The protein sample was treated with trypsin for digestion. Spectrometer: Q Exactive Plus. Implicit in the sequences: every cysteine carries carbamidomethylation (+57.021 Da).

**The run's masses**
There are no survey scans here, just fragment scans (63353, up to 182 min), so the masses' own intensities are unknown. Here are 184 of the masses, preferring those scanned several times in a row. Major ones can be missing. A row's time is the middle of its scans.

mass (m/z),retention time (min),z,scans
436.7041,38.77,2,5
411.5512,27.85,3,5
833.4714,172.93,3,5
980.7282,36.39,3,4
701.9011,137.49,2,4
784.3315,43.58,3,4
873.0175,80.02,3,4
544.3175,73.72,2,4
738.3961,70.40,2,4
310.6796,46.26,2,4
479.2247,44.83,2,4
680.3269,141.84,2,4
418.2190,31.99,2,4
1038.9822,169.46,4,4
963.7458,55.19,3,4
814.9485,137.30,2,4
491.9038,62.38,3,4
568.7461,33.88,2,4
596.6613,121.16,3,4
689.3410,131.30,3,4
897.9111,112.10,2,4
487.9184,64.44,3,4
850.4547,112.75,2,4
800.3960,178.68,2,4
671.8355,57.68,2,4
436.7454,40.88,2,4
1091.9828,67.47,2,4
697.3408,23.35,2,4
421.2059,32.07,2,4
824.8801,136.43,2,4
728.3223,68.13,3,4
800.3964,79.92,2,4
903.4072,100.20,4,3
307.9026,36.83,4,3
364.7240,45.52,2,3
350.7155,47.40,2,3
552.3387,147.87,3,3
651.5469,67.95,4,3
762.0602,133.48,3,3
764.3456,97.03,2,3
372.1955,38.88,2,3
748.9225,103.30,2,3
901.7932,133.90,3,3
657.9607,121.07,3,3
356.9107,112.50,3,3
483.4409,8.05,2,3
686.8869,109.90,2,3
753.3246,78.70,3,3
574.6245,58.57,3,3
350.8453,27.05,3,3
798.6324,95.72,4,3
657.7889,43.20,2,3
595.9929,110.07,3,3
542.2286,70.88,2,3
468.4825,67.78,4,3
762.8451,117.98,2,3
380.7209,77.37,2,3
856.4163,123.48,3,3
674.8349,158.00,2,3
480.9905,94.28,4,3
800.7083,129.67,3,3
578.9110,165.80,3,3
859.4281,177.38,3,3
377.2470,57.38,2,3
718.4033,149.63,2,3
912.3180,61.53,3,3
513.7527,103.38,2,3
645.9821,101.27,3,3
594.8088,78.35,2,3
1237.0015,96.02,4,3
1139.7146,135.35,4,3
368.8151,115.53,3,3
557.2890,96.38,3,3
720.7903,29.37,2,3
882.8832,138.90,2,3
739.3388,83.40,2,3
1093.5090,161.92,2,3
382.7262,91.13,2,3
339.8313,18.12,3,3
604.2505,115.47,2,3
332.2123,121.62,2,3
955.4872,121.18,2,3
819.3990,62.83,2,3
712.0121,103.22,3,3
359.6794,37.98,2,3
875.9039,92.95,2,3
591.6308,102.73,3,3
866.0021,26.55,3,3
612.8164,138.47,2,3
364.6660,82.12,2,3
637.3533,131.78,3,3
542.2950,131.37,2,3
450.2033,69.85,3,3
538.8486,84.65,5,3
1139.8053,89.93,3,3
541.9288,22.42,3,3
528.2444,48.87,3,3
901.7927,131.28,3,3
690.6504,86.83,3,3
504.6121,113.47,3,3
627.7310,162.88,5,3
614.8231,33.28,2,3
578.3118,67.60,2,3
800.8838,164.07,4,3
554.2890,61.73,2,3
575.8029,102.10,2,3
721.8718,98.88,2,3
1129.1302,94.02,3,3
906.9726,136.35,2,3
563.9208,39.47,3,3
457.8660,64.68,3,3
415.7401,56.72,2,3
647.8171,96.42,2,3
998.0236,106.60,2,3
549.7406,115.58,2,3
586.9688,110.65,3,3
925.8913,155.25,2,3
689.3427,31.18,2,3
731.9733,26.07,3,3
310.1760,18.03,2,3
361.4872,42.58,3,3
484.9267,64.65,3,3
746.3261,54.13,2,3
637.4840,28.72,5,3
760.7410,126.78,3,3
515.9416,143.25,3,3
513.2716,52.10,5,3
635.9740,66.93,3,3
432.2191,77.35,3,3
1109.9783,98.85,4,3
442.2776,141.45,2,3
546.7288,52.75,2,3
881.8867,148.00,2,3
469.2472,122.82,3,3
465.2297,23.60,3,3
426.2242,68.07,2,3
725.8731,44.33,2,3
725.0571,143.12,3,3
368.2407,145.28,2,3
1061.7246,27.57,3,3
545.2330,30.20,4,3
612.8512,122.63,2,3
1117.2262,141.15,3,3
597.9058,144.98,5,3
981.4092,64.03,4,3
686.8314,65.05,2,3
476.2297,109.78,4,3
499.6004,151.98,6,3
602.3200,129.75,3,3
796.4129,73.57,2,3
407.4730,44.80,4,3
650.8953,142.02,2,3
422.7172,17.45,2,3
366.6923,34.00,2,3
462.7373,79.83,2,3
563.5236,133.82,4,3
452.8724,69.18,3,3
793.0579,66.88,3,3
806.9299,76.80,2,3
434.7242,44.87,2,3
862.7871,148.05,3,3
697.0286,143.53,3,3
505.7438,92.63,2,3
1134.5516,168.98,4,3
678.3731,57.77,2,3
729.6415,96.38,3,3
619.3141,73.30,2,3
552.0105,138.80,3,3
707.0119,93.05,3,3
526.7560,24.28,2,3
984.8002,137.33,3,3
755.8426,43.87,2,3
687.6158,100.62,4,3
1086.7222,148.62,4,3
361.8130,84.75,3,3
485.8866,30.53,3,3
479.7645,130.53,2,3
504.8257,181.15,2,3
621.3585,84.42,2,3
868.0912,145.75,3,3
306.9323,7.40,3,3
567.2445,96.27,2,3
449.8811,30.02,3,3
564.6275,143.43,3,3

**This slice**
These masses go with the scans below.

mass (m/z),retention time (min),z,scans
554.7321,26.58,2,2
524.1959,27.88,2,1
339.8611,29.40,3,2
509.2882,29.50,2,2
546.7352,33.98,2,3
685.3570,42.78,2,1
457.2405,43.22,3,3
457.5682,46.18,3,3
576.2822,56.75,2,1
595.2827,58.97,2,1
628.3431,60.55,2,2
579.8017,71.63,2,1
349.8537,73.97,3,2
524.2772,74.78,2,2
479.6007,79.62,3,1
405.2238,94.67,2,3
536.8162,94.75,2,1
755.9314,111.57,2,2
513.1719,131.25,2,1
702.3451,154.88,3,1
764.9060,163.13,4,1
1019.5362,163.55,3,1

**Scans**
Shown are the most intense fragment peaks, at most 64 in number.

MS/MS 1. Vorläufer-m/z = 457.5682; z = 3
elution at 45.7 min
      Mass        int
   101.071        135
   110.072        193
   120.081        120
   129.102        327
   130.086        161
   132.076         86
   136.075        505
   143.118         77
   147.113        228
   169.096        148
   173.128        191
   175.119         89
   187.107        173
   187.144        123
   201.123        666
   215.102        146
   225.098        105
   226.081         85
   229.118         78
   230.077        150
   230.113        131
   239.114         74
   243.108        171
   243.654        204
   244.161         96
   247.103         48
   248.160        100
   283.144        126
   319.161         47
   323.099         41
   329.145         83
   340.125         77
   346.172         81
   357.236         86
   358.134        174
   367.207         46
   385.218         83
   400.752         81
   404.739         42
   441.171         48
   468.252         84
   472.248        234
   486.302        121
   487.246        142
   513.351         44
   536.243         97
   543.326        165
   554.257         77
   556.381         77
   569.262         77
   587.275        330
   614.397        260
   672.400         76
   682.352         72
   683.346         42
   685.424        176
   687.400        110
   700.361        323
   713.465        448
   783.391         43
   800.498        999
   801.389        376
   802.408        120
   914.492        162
Assigned peaks:
y5	587.28
y1-H2O	129.10
y6	700.36
y4	472.25
y1	147.11
Imm-H	110.07
N(deam)NQ internal	358.13
a2	187.11
y8	914.49
y1-NH3	130.09
b2	215.10
Imm-Q	101.07
y2	248.16
y3	385.22
b3	329.15
y5-H2O	569.26
DSH internal	340.13
y6-H2O	682.35
DSHT internal	441.17
y3-H2O	367.21
y7-H2O	783.39
Matches:
#1 VN(deam)NQLTLDSHTK - probable, 95%

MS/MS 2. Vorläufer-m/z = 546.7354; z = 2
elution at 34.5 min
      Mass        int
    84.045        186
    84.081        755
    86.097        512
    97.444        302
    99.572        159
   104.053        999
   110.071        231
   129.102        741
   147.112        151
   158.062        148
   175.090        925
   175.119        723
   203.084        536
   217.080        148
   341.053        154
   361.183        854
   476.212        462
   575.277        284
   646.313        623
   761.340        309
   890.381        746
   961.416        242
Assigned peaks:
Imm-M	104.05
a2	175.09
y3	361.18
y8	890.38
y1	175.12
y6	646.31
b2	203.08
y4	476.21
y7	761.34
y5	575.28
y9	961.42
Imm-E-H2O	84.05
Matches:
#1 MAEDAVDGER - confident, 99%

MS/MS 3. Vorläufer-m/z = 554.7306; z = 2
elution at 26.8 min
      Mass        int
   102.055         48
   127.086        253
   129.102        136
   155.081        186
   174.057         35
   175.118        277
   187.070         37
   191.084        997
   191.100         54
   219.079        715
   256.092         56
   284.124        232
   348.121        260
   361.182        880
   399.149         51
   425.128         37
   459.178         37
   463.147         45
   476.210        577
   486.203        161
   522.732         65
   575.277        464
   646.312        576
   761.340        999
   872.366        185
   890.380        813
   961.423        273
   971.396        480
Compared with scan 2, the neutral mass is about 15.99 Da heavier. Shared peaks include scan 2's y1, y3, y4, y5, y6, y7, y8 and y9. Moved by the same mass: scan 2's b2 to 219.08.
Assigned peaks:
y7	761.34
a2	191.08
y3	361.18
y8	890.38
b2	219.08
y4	476.21
y6	646.31
y5	575.28
y1	175.12
y9	961.42
b3	348.12
b3-CH4SO	284.12
b2-CH4SO	155.08
y8-H2O	872.37
p-CH4SO²⁺	522.73
b4-CH4SO	399.15
Imm-E	102.06
b4	463.15
DA internal	187.07
y4-NH3	459.18
Matches:
#1 M(ox)AEDAVDGER - confident, 99%

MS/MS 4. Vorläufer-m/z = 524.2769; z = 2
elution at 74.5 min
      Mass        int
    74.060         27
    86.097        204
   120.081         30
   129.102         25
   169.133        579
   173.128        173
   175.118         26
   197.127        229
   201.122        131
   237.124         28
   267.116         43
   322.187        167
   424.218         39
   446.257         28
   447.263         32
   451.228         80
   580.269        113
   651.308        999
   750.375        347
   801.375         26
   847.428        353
Assigned peaks:
y5	651.31
PV-CO internal	169.13
y7	847.43
y6	750.38
PV internal	197.13
Imm-L/I	86.10
a2	173.13
y2	322.19
b2	201.12
y4	580.27
y3	451.23
y7²⁺	424.22
Imm-F	120.08
y1	175.12
Matches:
#1 LSPVAEEFR - confident, 99%

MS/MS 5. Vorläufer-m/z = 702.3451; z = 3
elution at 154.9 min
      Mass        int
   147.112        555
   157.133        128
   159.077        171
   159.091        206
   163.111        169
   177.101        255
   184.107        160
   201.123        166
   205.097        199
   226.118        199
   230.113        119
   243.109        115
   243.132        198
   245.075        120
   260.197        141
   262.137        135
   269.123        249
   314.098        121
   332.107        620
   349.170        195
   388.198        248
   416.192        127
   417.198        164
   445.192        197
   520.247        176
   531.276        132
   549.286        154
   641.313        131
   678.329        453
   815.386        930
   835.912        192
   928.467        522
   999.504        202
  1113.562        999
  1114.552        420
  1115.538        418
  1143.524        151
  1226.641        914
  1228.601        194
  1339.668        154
Assigned peaks:
y10	1113.56
y7	815.39
y11	1226.64
SDE internal	332.11
y1	147.11
y8	928.47
y6	678.33
GF-CO internal	177.10
b4-H2O	269.12
y9	999.50
GF internal	205.10
EI internal	243.13
SDEI internal	445.19
y3	349.17
y15²⁺	835.91
GT internal	159.08
SL internal	201.12
ESLS internal	417.20
y5	549.29
y2	262.14
y5-H2O	531.28
b5-H2O	416.19
SDE-H2O internal	314.10
DE internal	245.08
b3	230.11
Matches:
#1 AGTGFSDEILNALHESLSDK isolated at M+1 - confident, 99%

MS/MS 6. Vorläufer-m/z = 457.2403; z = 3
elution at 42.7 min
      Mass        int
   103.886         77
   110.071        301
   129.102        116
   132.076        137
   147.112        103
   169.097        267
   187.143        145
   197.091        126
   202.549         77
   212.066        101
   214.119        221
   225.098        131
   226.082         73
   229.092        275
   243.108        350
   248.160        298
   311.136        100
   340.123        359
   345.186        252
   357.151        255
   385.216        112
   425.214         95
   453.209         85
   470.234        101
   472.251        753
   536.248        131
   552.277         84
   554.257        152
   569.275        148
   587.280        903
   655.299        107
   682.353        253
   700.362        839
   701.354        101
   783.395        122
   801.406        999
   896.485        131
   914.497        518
Compared with scan 1, the neutral mass is about 0.98 Da lighter. The peaks in common include scan 1's y1, y2, y3, y4, y5, y6 and y8. Moved by the same mass: scan 1's b2 to 214.12.
Assigned peaks:
y7	801.41
y5	587.28
y6	700.36
y4	472.25
y8	914.50
DSH internal	340.12
NQ internal	243.11
Imm-H	110.07
y2	248.16
NN internal	229.09
NNQ internal	357.15
y6-H2O	682.35
b2	214.12
y5-H2O	569.28
y8-H2O	896.49
SH internal	225.10
b2-NH3	197.09
y7-H2O	783.40
y1-H2O	129.10
y3	385.22
y1	147.11
NNQL internal	470.23
b3-NH3	311.14
LDSH internal	453.21
b5-NH3	552.28
Matches:
#1 VNNQLTLDSHTK - confident, 99%

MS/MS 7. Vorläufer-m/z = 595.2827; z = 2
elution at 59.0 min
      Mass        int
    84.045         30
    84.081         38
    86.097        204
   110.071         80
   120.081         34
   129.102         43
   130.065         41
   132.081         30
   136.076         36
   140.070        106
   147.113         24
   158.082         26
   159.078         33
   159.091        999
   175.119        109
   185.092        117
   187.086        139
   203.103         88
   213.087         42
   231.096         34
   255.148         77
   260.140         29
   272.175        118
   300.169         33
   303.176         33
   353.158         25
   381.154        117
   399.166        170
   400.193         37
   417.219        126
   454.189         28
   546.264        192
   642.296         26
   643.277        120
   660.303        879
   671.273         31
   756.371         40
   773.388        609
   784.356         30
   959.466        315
Assigned peaks:
Imm-W	159.09
y5	660.30
y6	773.39
y7	959.47
Imm-L/I	86.10
y4	546.26
b3-H2O	399.17
y3	417.22
y5-NH3	643.28
WL-CO internal	272.18
y1	175.12
a2	203.10
b2-H2O	213.09
y3-NH3	400.19
b2	231.10
y2	303.18
WL internal	300.17
Imm-E-H2O	84.05
y5-H2O	642.30
Matches:
#1 ETWLNENQR - confident, 99%

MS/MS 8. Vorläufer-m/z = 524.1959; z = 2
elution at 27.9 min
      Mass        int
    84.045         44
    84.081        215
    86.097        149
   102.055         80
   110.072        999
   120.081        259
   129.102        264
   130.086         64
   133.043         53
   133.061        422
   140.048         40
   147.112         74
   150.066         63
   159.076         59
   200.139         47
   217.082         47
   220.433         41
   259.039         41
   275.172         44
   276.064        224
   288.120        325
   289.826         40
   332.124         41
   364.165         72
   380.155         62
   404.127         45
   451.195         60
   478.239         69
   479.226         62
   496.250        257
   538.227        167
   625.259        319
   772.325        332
Assigned peaks:
y7	772.33
y6	625.26
y1-H2O	129.10
Imm-F	120.08
b2	276.06
Imm-K-NH3	84.08
y5	538.23
y1	147.11
y3	364.17
y1-NH3	130.09
y4	451.20
Imm-C(cam)	133.04
Matches:
#1 DCFSSSCGK - confident, 99%

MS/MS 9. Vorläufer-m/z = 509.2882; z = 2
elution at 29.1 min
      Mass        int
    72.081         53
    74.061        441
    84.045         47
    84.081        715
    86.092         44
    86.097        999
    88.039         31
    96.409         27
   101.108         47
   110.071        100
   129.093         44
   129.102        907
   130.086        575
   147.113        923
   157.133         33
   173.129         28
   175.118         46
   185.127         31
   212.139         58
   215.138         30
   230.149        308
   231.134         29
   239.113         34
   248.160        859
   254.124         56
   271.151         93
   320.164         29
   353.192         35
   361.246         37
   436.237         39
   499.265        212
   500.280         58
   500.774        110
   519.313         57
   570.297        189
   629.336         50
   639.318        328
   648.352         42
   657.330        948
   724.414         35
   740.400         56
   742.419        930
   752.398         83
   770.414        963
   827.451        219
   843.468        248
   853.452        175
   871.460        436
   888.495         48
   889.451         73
Assigned peaks:
Imm-L/I	86.10
b7	770.41
b6	657.33
a7	742.42
y1	147.11
y1-H2O	129.10
y2	248.16
Imm-K-NH3	84.08
y1-NH3	130.09
Imm-T	74.06
b8	871.46
b6-H2O	639.32
y2-H2O	230.15
a8	843.47
b4	499.27
b5	570.30
b8-H2O	853.45
p-NH3²⁺	500.77
b2	271.15
b7-H2O	752.40
p-H2O²⁺	500.28
y5	519.31
b2-NH3	254.12
Imm-V	72.08
a6	629.34
Imm-E-H2O	84.05
Imm-K	101.11
y6	648.35
b8²⁺	436.24
y3	361.25
b3-NH3	353.19
IT internal	215.14
b6-H2O²⁺	320.16
y2-NH3	231.13
Matches:
#1 NRVEASITK - confident, 99%

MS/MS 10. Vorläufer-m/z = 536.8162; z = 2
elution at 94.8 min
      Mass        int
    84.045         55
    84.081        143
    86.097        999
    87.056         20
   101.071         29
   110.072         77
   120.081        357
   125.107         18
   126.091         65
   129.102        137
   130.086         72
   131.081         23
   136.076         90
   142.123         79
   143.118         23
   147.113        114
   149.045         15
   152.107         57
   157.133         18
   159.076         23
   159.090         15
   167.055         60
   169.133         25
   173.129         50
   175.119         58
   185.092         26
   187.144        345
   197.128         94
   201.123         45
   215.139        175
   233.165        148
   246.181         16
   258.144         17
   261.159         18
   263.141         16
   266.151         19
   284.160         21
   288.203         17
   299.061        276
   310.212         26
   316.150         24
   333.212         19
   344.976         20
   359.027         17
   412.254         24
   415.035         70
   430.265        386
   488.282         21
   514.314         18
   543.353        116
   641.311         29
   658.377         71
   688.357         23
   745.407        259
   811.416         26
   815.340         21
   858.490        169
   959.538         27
Assigned peaks:
Imm-L/I	86.10
y4	430.27
a2	187.14
y7	745.41
b2	215.14
y8	858.49
Imm-K-NH3	84.08
y1-H2O	129.10
y5	543.35
y1	147.11
b2-H2O	197.13
y1-NH3	130.09
y6	658.38
IS-CO internal	173.13
IS internal	201.12
y9	959.54
PS internal	185.09
b3-H2O	310.21
y4-H2O	412.25
ISD internal	316.15
PSV internal	284.16
y3	333.21
PSV-H2O internal	266.15
y2	246.18
Matches:
#1 LTISDIPSVK - confident, 99%

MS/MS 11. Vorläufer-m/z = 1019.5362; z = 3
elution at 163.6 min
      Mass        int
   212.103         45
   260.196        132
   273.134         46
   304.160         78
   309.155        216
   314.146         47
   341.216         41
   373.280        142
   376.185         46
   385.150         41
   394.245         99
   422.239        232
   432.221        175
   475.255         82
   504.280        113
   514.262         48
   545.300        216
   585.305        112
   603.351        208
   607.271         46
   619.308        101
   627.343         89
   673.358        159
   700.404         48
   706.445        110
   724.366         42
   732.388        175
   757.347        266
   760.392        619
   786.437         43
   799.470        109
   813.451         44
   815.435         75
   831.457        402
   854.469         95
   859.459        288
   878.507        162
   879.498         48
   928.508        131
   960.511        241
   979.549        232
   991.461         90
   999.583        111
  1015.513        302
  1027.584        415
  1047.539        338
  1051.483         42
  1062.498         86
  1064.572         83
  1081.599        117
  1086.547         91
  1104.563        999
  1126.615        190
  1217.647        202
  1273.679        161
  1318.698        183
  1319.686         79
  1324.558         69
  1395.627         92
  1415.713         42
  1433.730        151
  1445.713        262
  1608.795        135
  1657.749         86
Assigned peaks:
y20-H2O²⁺	1104.56
b9	1027.58
b7	831.46
y18²⁺	1015.51
y13	1445.71
PPNL internal	422.24
y9	979.55
PPN internal	309.16
y10	1126.62
b12-NH3	1318.70
b6	732.39
y8	878.51
y11	1273.68
y3	373.28
y14	1608.80
y2	260.20
b8	928.51
b4	504.28
PPNLY internal	585.31
a9	999.58
y6	706.45
b5	619.31
FDLV internal	475.26
FDL internal	376.19
PN internal	212.10
b7-H2O	813.45
Matches:
#1 VEKFDLVPVPPNLYGDFFTGDAYVILK - confident, 99%

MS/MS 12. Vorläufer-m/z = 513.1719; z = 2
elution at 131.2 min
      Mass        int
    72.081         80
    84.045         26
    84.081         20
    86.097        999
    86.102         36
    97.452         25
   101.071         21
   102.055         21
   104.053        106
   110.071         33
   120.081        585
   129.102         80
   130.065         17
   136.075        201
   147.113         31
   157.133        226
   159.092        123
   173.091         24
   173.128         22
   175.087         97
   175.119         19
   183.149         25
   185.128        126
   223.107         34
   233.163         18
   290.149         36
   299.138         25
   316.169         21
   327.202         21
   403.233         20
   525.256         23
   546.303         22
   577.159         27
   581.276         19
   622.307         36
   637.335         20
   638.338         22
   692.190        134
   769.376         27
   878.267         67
Assigned peaks: none
Matches: unidentified

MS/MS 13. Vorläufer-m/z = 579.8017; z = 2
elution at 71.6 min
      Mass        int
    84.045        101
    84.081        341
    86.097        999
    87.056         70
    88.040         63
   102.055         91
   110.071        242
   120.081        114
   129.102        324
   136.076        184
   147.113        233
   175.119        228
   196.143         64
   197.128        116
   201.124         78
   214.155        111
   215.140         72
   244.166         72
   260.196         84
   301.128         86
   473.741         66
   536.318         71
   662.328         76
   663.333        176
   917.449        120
Assigned peaks: none
Matches: no peptide assigned

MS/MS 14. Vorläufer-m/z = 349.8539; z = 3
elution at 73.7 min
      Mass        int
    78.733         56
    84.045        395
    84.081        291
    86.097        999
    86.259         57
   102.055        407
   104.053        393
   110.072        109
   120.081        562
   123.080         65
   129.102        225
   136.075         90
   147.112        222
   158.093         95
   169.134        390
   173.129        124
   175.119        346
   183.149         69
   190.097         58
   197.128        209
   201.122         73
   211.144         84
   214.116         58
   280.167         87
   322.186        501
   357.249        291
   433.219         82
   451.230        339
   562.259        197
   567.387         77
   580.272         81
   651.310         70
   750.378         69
The same neutral mass as scan 4, at another charge. Recurring here: scan 4's b2, y1, y2, y3, y4, y5 and y6.
Assigned peaks:
Imm-L/I	86.10
Imm-F	120.08
y2	322.19
Imm-E	102.06
Imm-E-H2O	84.05
PV-CO internal	169.13
y1	175.12
y3	451.23
PV internal	197.13
y4-H2O	562.26
a2	173.13
y1-NH3	158.09
b3-H2O	280.17
y3-H2O	433.22
y4	580.27
b2	201.12
y5	651.31
y6	750.38
Matches:
#1 LSPVAEEFR - confident, 99%

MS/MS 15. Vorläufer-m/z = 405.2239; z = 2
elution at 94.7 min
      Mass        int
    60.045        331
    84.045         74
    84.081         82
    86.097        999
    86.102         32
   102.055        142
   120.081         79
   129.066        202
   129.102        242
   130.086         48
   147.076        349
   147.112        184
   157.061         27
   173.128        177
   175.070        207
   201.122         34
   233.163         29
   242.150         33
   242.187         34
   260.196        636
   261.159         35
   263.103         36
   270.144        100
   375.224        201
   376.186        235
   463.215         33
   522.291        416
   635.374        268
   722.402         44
Assigned peaks:
Imm-L/I	86.10
y2	260.20
y4	522.29
a2	147.08
a1	60.05
y5	635.37
y1-H2O	129.10
IFD internal	376.19
b2	175.07
y3	375.22
y1	147.11
SI-CO internal	173.13
b3-H2O	270.14
Imm-K-NH3	84.08
Imm-F	120.08
y1-NH3	130.09
y6	722.40
FD internal	263.10
IF internal	261.16
y2-H2O	242.19
SI internal	201.12
SIFD internal	463.22
IF-CO internal	233.16
b2-H2O	157.06
Matches:
#1 SSIFDLK - confident, 99%

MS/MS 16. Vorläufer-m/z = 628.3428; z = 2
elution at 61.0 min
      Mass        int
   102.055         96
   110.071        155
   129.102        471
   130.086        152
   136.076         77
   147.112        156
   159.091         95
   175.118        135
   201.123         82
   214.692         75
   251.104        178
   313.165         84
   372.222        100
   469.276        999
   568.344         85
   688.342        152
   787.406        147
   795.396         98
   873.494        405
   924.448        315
Assigned peaks:
y4	469.28
y1-H2O	129.10
y8	873.49
y1	147.11
Imm-H	110.07
b7	688.34
y1-NH3	130.09
b8	787.41
y3	372.22
y5	568.34
Matches:
#1 (pyro)-QSALPAHVPPQK - probable, 90%

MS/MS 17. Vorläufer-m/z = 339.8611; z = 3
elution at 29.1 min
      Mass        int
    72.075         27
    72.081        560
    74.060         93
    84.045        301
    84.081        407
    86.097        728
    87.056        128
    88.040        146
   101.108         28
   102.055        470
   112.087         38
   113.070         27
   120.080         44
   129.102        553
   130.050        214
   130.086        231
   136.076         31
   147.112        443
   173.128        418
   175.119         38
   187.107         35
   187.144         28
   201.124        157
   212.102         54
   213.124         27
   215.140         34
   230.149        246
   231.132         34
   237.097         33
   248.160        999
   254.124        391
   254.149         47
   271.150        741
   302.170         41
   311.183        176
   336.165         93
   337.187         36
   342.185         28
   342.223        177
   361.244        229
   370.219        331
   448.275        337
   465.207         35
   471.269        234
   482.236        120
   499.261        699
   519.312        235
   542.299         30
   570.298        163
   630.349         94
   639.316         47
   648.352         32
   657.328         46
The same neutral mass as scan 9, at another charge and at about the same time. Recurring here: scan 9's b4, b5, b6, y1, y2, y3, y5 and y6.
Assigned peaks:
y2	248.16
b2	271.15
Imm-L/I	86.10
b4	499.26
Imm-V	72.08
y1-H2O	129.10
Imm-E	102.06
y1	147.11
SI-CO internal	173.13
Imm-K-NH3	84.08
b2-NH3	254.12
y4	448.28
b3	370.22
Imm-E-H2O	84.05
y2-H2O	230.15
y5	519.31
a4	471.27
y1-NH3	130.09
y3	361.24
a3	342.22
b5	570.30
SI internal	201.12
a1	87.06
b4-NH3	482.24
y6-H2O	630.35
y1²⁺	74.06
b6-H2O	639.32
b6	657.33
SIT internal	302.17
Imm-R-NH3	112.09
y2-NH3	231.13
IT internal	215.14
y6	648.35
a5	542.30
IT-CO internal	187.14
Imm-K	101.11
Matches:
#1 NRVEASITK - confident, 99%

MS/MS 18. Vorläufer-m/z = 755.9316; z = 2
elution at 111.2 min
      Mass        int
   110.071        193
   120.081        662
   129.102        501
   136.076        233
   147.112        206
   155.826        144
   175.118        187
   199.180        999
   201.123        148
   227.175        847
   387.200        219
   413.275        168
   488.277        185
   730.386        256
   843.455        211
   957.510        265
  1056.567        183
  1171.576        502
Assigned peaks:
a2	199.18
b2	227.18
y1-H2O	129.10
y8	957.51
y6	730.39
y7	843.46
y1	147.11
y4	488.28
y9	1056.57
Matches:
#1 LIIDVNLNQVQNK - confident, 99%

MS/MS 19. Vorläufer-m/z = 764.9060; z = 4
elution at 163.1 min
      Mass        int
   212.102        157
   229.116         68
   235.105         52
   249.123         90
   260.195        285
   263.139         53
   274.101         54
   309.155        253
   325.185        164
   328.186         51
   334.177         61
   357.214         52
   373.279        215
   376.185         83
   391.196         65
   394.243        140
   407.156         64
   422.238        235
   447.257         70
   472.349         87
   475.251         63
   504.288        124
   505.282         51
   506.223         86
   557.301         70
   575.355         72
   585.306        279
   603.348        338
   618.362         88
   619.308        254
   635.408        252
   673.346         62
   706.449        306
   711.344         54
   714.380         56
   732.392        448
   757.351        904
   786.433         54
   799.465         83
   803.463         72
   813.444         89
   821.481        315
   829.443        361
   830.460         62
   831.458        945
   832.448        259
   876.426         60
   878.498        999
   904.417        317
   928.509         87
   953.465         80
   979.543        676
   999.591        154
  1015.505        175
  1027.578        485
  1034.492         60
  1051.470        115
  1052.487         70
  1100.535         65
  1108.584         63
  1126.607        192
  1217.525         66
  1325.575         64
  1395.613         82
The same neutral mass as scan 11, in a different charge state and at about the same time. Shared peaks include scan 11's b9, y2, y3, y6, y8, y9, y10 and y18²⁺.
Assigned peaks:
y8	878.50
b7	831.46
y9	979.54
b9	1027.58
b6	732.39
y7	821.48
y6	706.45
y2	260.20
PPNLY internal	585.31
b5	619.31
PPN internal	309.16
y5	635.41
PPNL internal	422.24
y3	373.28
y10	1126.61
y18²⁺	1015.51
PNL internal	325.19
PN internal	212.10
a9	999.59
b4	504.29
FT internal	249.12
b7-H2O	813.44
PVPPNL internal	618.36
b8	928.51
y4	472.35
FDL internal	376.19
y7-H2O	803.46
AYVI internal	447.26
b2	229.12
KFD internal	391.20
GDAY internal	407.16
FDLV internal	475.25
y10-H2O	1108.58
LYG internal	334.18
b6-H2O	714.38
TGD internal	274.10
YV internal	263.14
b3	357.21
AY internal	235.11
b9-H2O²⁺	505.28
DLV internal	328.19
Matches:
#1 VEKFDLVPVPPNLYGDFFTGDAYVILK - confident, 99%

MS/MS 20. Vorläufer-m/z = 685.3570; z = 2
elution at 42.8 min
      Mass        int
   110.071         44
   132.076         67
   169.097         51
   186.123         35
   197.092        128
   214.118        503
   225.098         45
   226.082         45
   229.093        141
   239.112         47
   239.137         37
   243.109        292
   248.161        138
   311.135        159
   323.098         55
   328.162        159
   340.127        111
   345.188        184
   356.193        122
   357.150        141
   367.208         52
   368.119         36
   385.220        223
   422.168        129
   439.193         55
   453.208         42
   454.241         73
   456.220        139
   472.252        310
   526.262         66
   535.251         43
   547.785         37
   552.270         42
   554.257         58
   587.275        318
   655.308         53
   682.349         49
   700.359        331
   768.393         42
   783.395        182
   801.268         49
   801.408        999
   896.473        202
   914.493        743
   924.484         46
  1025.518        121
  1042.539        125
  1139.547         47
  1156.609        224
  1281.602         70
The same neutral mass as scan 6, at another charge and at about the same time. Shared peaks include scan 6's b2, y2, y3, y4, y5, y6, y7 and y8.
Assigned peaks:
y7	801.41
y8	914.49
b2	214.12
y6	700.36
y5	587.28
y4	472.25
NQ internal	243.11
y10	1156.61
y3	385.22
y8-H2O	896.47
y7-H2O	783.40
b3	328.16
b3-NH3	311.14
NNQ internal	357.15
NN internal	229.09
b4	456.22
y2	248.16
b2-NH3	197.09
y9	1042.54
NQL internal	356.19
y9-NH3	1025.52
DSH internal	340.13
y4-H2O	454.24
b4-NH3	439.19
y3-H2O	367.21
y6-H2O	682.35
HT internal	239.11
SH internal	225.10
Imm-H	110.07
b5-NH3	552.27
LDSH internal	453.21
a2	186.12
Matches:
#1 VNNQLTLDSHTK - confident, 99%

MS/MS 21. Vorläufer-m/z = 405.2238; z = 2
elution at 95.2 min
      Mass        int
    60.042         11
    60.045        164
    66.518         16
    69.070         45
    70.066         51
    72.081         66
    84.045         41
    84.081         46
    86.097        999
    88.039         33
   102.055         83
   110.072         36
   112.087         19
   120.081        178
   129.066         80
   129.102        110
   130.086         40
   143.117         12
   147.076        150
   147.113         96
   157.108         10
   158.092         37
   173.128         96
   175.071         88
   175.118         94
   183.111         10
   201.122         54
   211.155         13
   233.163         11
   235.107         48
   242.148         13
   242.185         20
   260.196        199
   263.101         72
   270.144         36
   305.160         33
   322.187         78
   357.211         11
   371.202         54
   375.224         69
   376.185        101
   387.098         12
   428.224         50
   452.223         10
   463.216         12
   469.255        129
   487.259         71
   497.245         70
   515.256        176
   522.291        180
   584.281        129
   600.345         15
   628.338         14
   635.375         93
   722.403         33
The same precursor as scan 15. Recurring here: scan 15's b2, y1, y2, y3, y4, y5 and y6.
Assigned peaks:
Imm-L/I	86.10
y2	260.20
y4	522.29
Imm-F	120.08
a1	60.05
a2	147.08
y1-H2O	129.10
IFD internal	376.19
y1	147.11
SI-CO internal	173.13
y5	635.38
b2	175.07
FD internal	263.10
y3	375.22
SI internal	201.12
FD-CO internal	235.11
Imm-K-NH3	84.08
y1-NH3	130.09
b3-H2O	270.14
Imm-D	88.04
y6	722.40
y2-H2O	242.19
SIFD internal	463.22
y3-H2O	357.21
SI-H2O internal	183.11
Matches:
#1 SSIFDLK - confident, 99%
Further peaks fit a co-eluting peptide: RVDGSIDFFR, charge 3, m/z 404.54; its peaks: y1 175.12, y2 322.19, b3 371.20, b4 428.22, y3 469.26, b5 515.26, y4 584.28, b6 628.34

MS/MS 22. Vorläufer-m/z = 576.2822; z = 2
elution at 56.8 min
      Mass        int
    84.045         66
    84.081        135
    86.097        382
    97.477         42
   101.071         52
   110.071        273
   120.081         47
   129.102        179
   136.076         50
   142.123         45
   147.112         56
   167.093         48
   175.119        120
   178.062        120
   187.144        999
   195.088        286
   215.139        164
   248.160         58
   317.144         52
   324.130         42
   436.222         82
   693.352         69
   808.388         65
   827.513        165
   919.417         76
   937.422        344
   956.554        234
Assigned peaks:
a2	187.14
Imm-L/I	86.10
y9	937.42
y1-H2O	129.10
b2	215.14
Imm-K-NH3	84.08
y4	436.22
y9-H2O	919.42
y7	693.35
Imm-E-H2O	84.05
y8	808.39
y2	248.16
y1	147.11
Matches:
#1 TIEDSGIGMTK - confident, 99%

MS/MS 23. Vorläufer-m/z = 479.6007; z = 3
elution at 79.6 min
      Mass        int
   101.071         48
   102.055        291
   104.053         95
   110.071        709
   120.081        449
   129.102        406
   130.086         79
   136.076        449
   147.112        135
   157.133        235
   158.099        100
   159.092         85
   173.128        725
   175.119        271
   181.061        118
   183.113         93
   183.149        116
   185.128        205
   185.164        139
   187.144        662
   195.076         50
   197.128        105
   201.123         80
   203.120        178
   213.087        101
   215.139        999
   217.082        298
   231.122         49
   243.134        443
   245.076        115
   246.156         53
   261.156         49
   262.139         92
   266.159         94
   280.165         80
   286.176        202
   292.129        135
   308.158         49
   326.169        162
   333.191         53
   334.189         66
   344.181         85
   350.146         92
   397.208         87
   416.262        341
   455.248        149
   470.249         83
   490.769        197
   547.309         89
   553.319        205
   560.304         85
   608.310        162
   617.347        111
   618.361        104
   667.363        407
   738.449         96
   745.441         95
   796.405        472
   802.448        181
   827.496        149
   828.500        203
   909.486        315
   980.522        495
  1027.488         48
Assigned peaks:
a2	215.14
Imm-H	110.07
y9	980.52
y7	796.41
b2	243.13
y6	667.36
y4	416.26
y8	909.49
Imm-E	102.06
y1	175.12
LA-CO internal	157.13
y5	553.32
LA internal	185.13
TLA internal	286.18
y9²⁺	490.77
b3-H2O	326.17
y8²⁺	455.25
y10²⁺	547.31
b3	344.18
y2	246.16
Matches:
#1 LETLALENHGLAR - confident, 99%

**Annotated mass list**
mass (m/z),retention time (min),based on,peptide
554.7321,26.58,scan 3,M(ox)AEDAVDGER
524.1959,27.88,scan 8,DCFSSSCGK
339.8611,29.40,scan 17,NRVEASITK
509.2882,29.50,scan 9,NRVEASITK
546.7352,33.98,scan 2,MAEDAVDGER
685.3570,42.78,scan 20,VNNQLTLDSHTK
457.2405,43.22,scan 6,VNNQLTLDSHTK
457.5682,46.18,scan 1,VN(deam)NQLTLDSHTK
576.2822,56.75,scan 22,TIEDSGIGMTK
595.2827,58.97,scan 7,ETWLNENQR
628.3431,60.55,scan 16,(pyro)-QSALPAHVPPQK
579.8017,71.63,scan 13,unlabelled
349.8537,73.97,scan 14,LSPVAEEFR
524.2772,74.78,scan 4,LSPVAEEFR
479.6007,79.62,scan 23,LETLALENHGLAR
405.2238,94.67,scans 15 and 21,SSIFDLK
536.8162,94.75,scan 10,LTISDIPSVK
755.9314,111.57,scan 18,LIIDVNLNQVQNK
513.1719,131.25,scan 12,unlabelled
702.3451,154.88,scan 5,AGTGFSDEILNALHESLSDK isolated at M+1
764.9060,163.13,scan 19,VEKFDLVPVPPNLYGDFFTGDAYVILK
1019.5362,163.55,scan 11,VEKFDLVPVPPNLYGDFFTGDAYVILK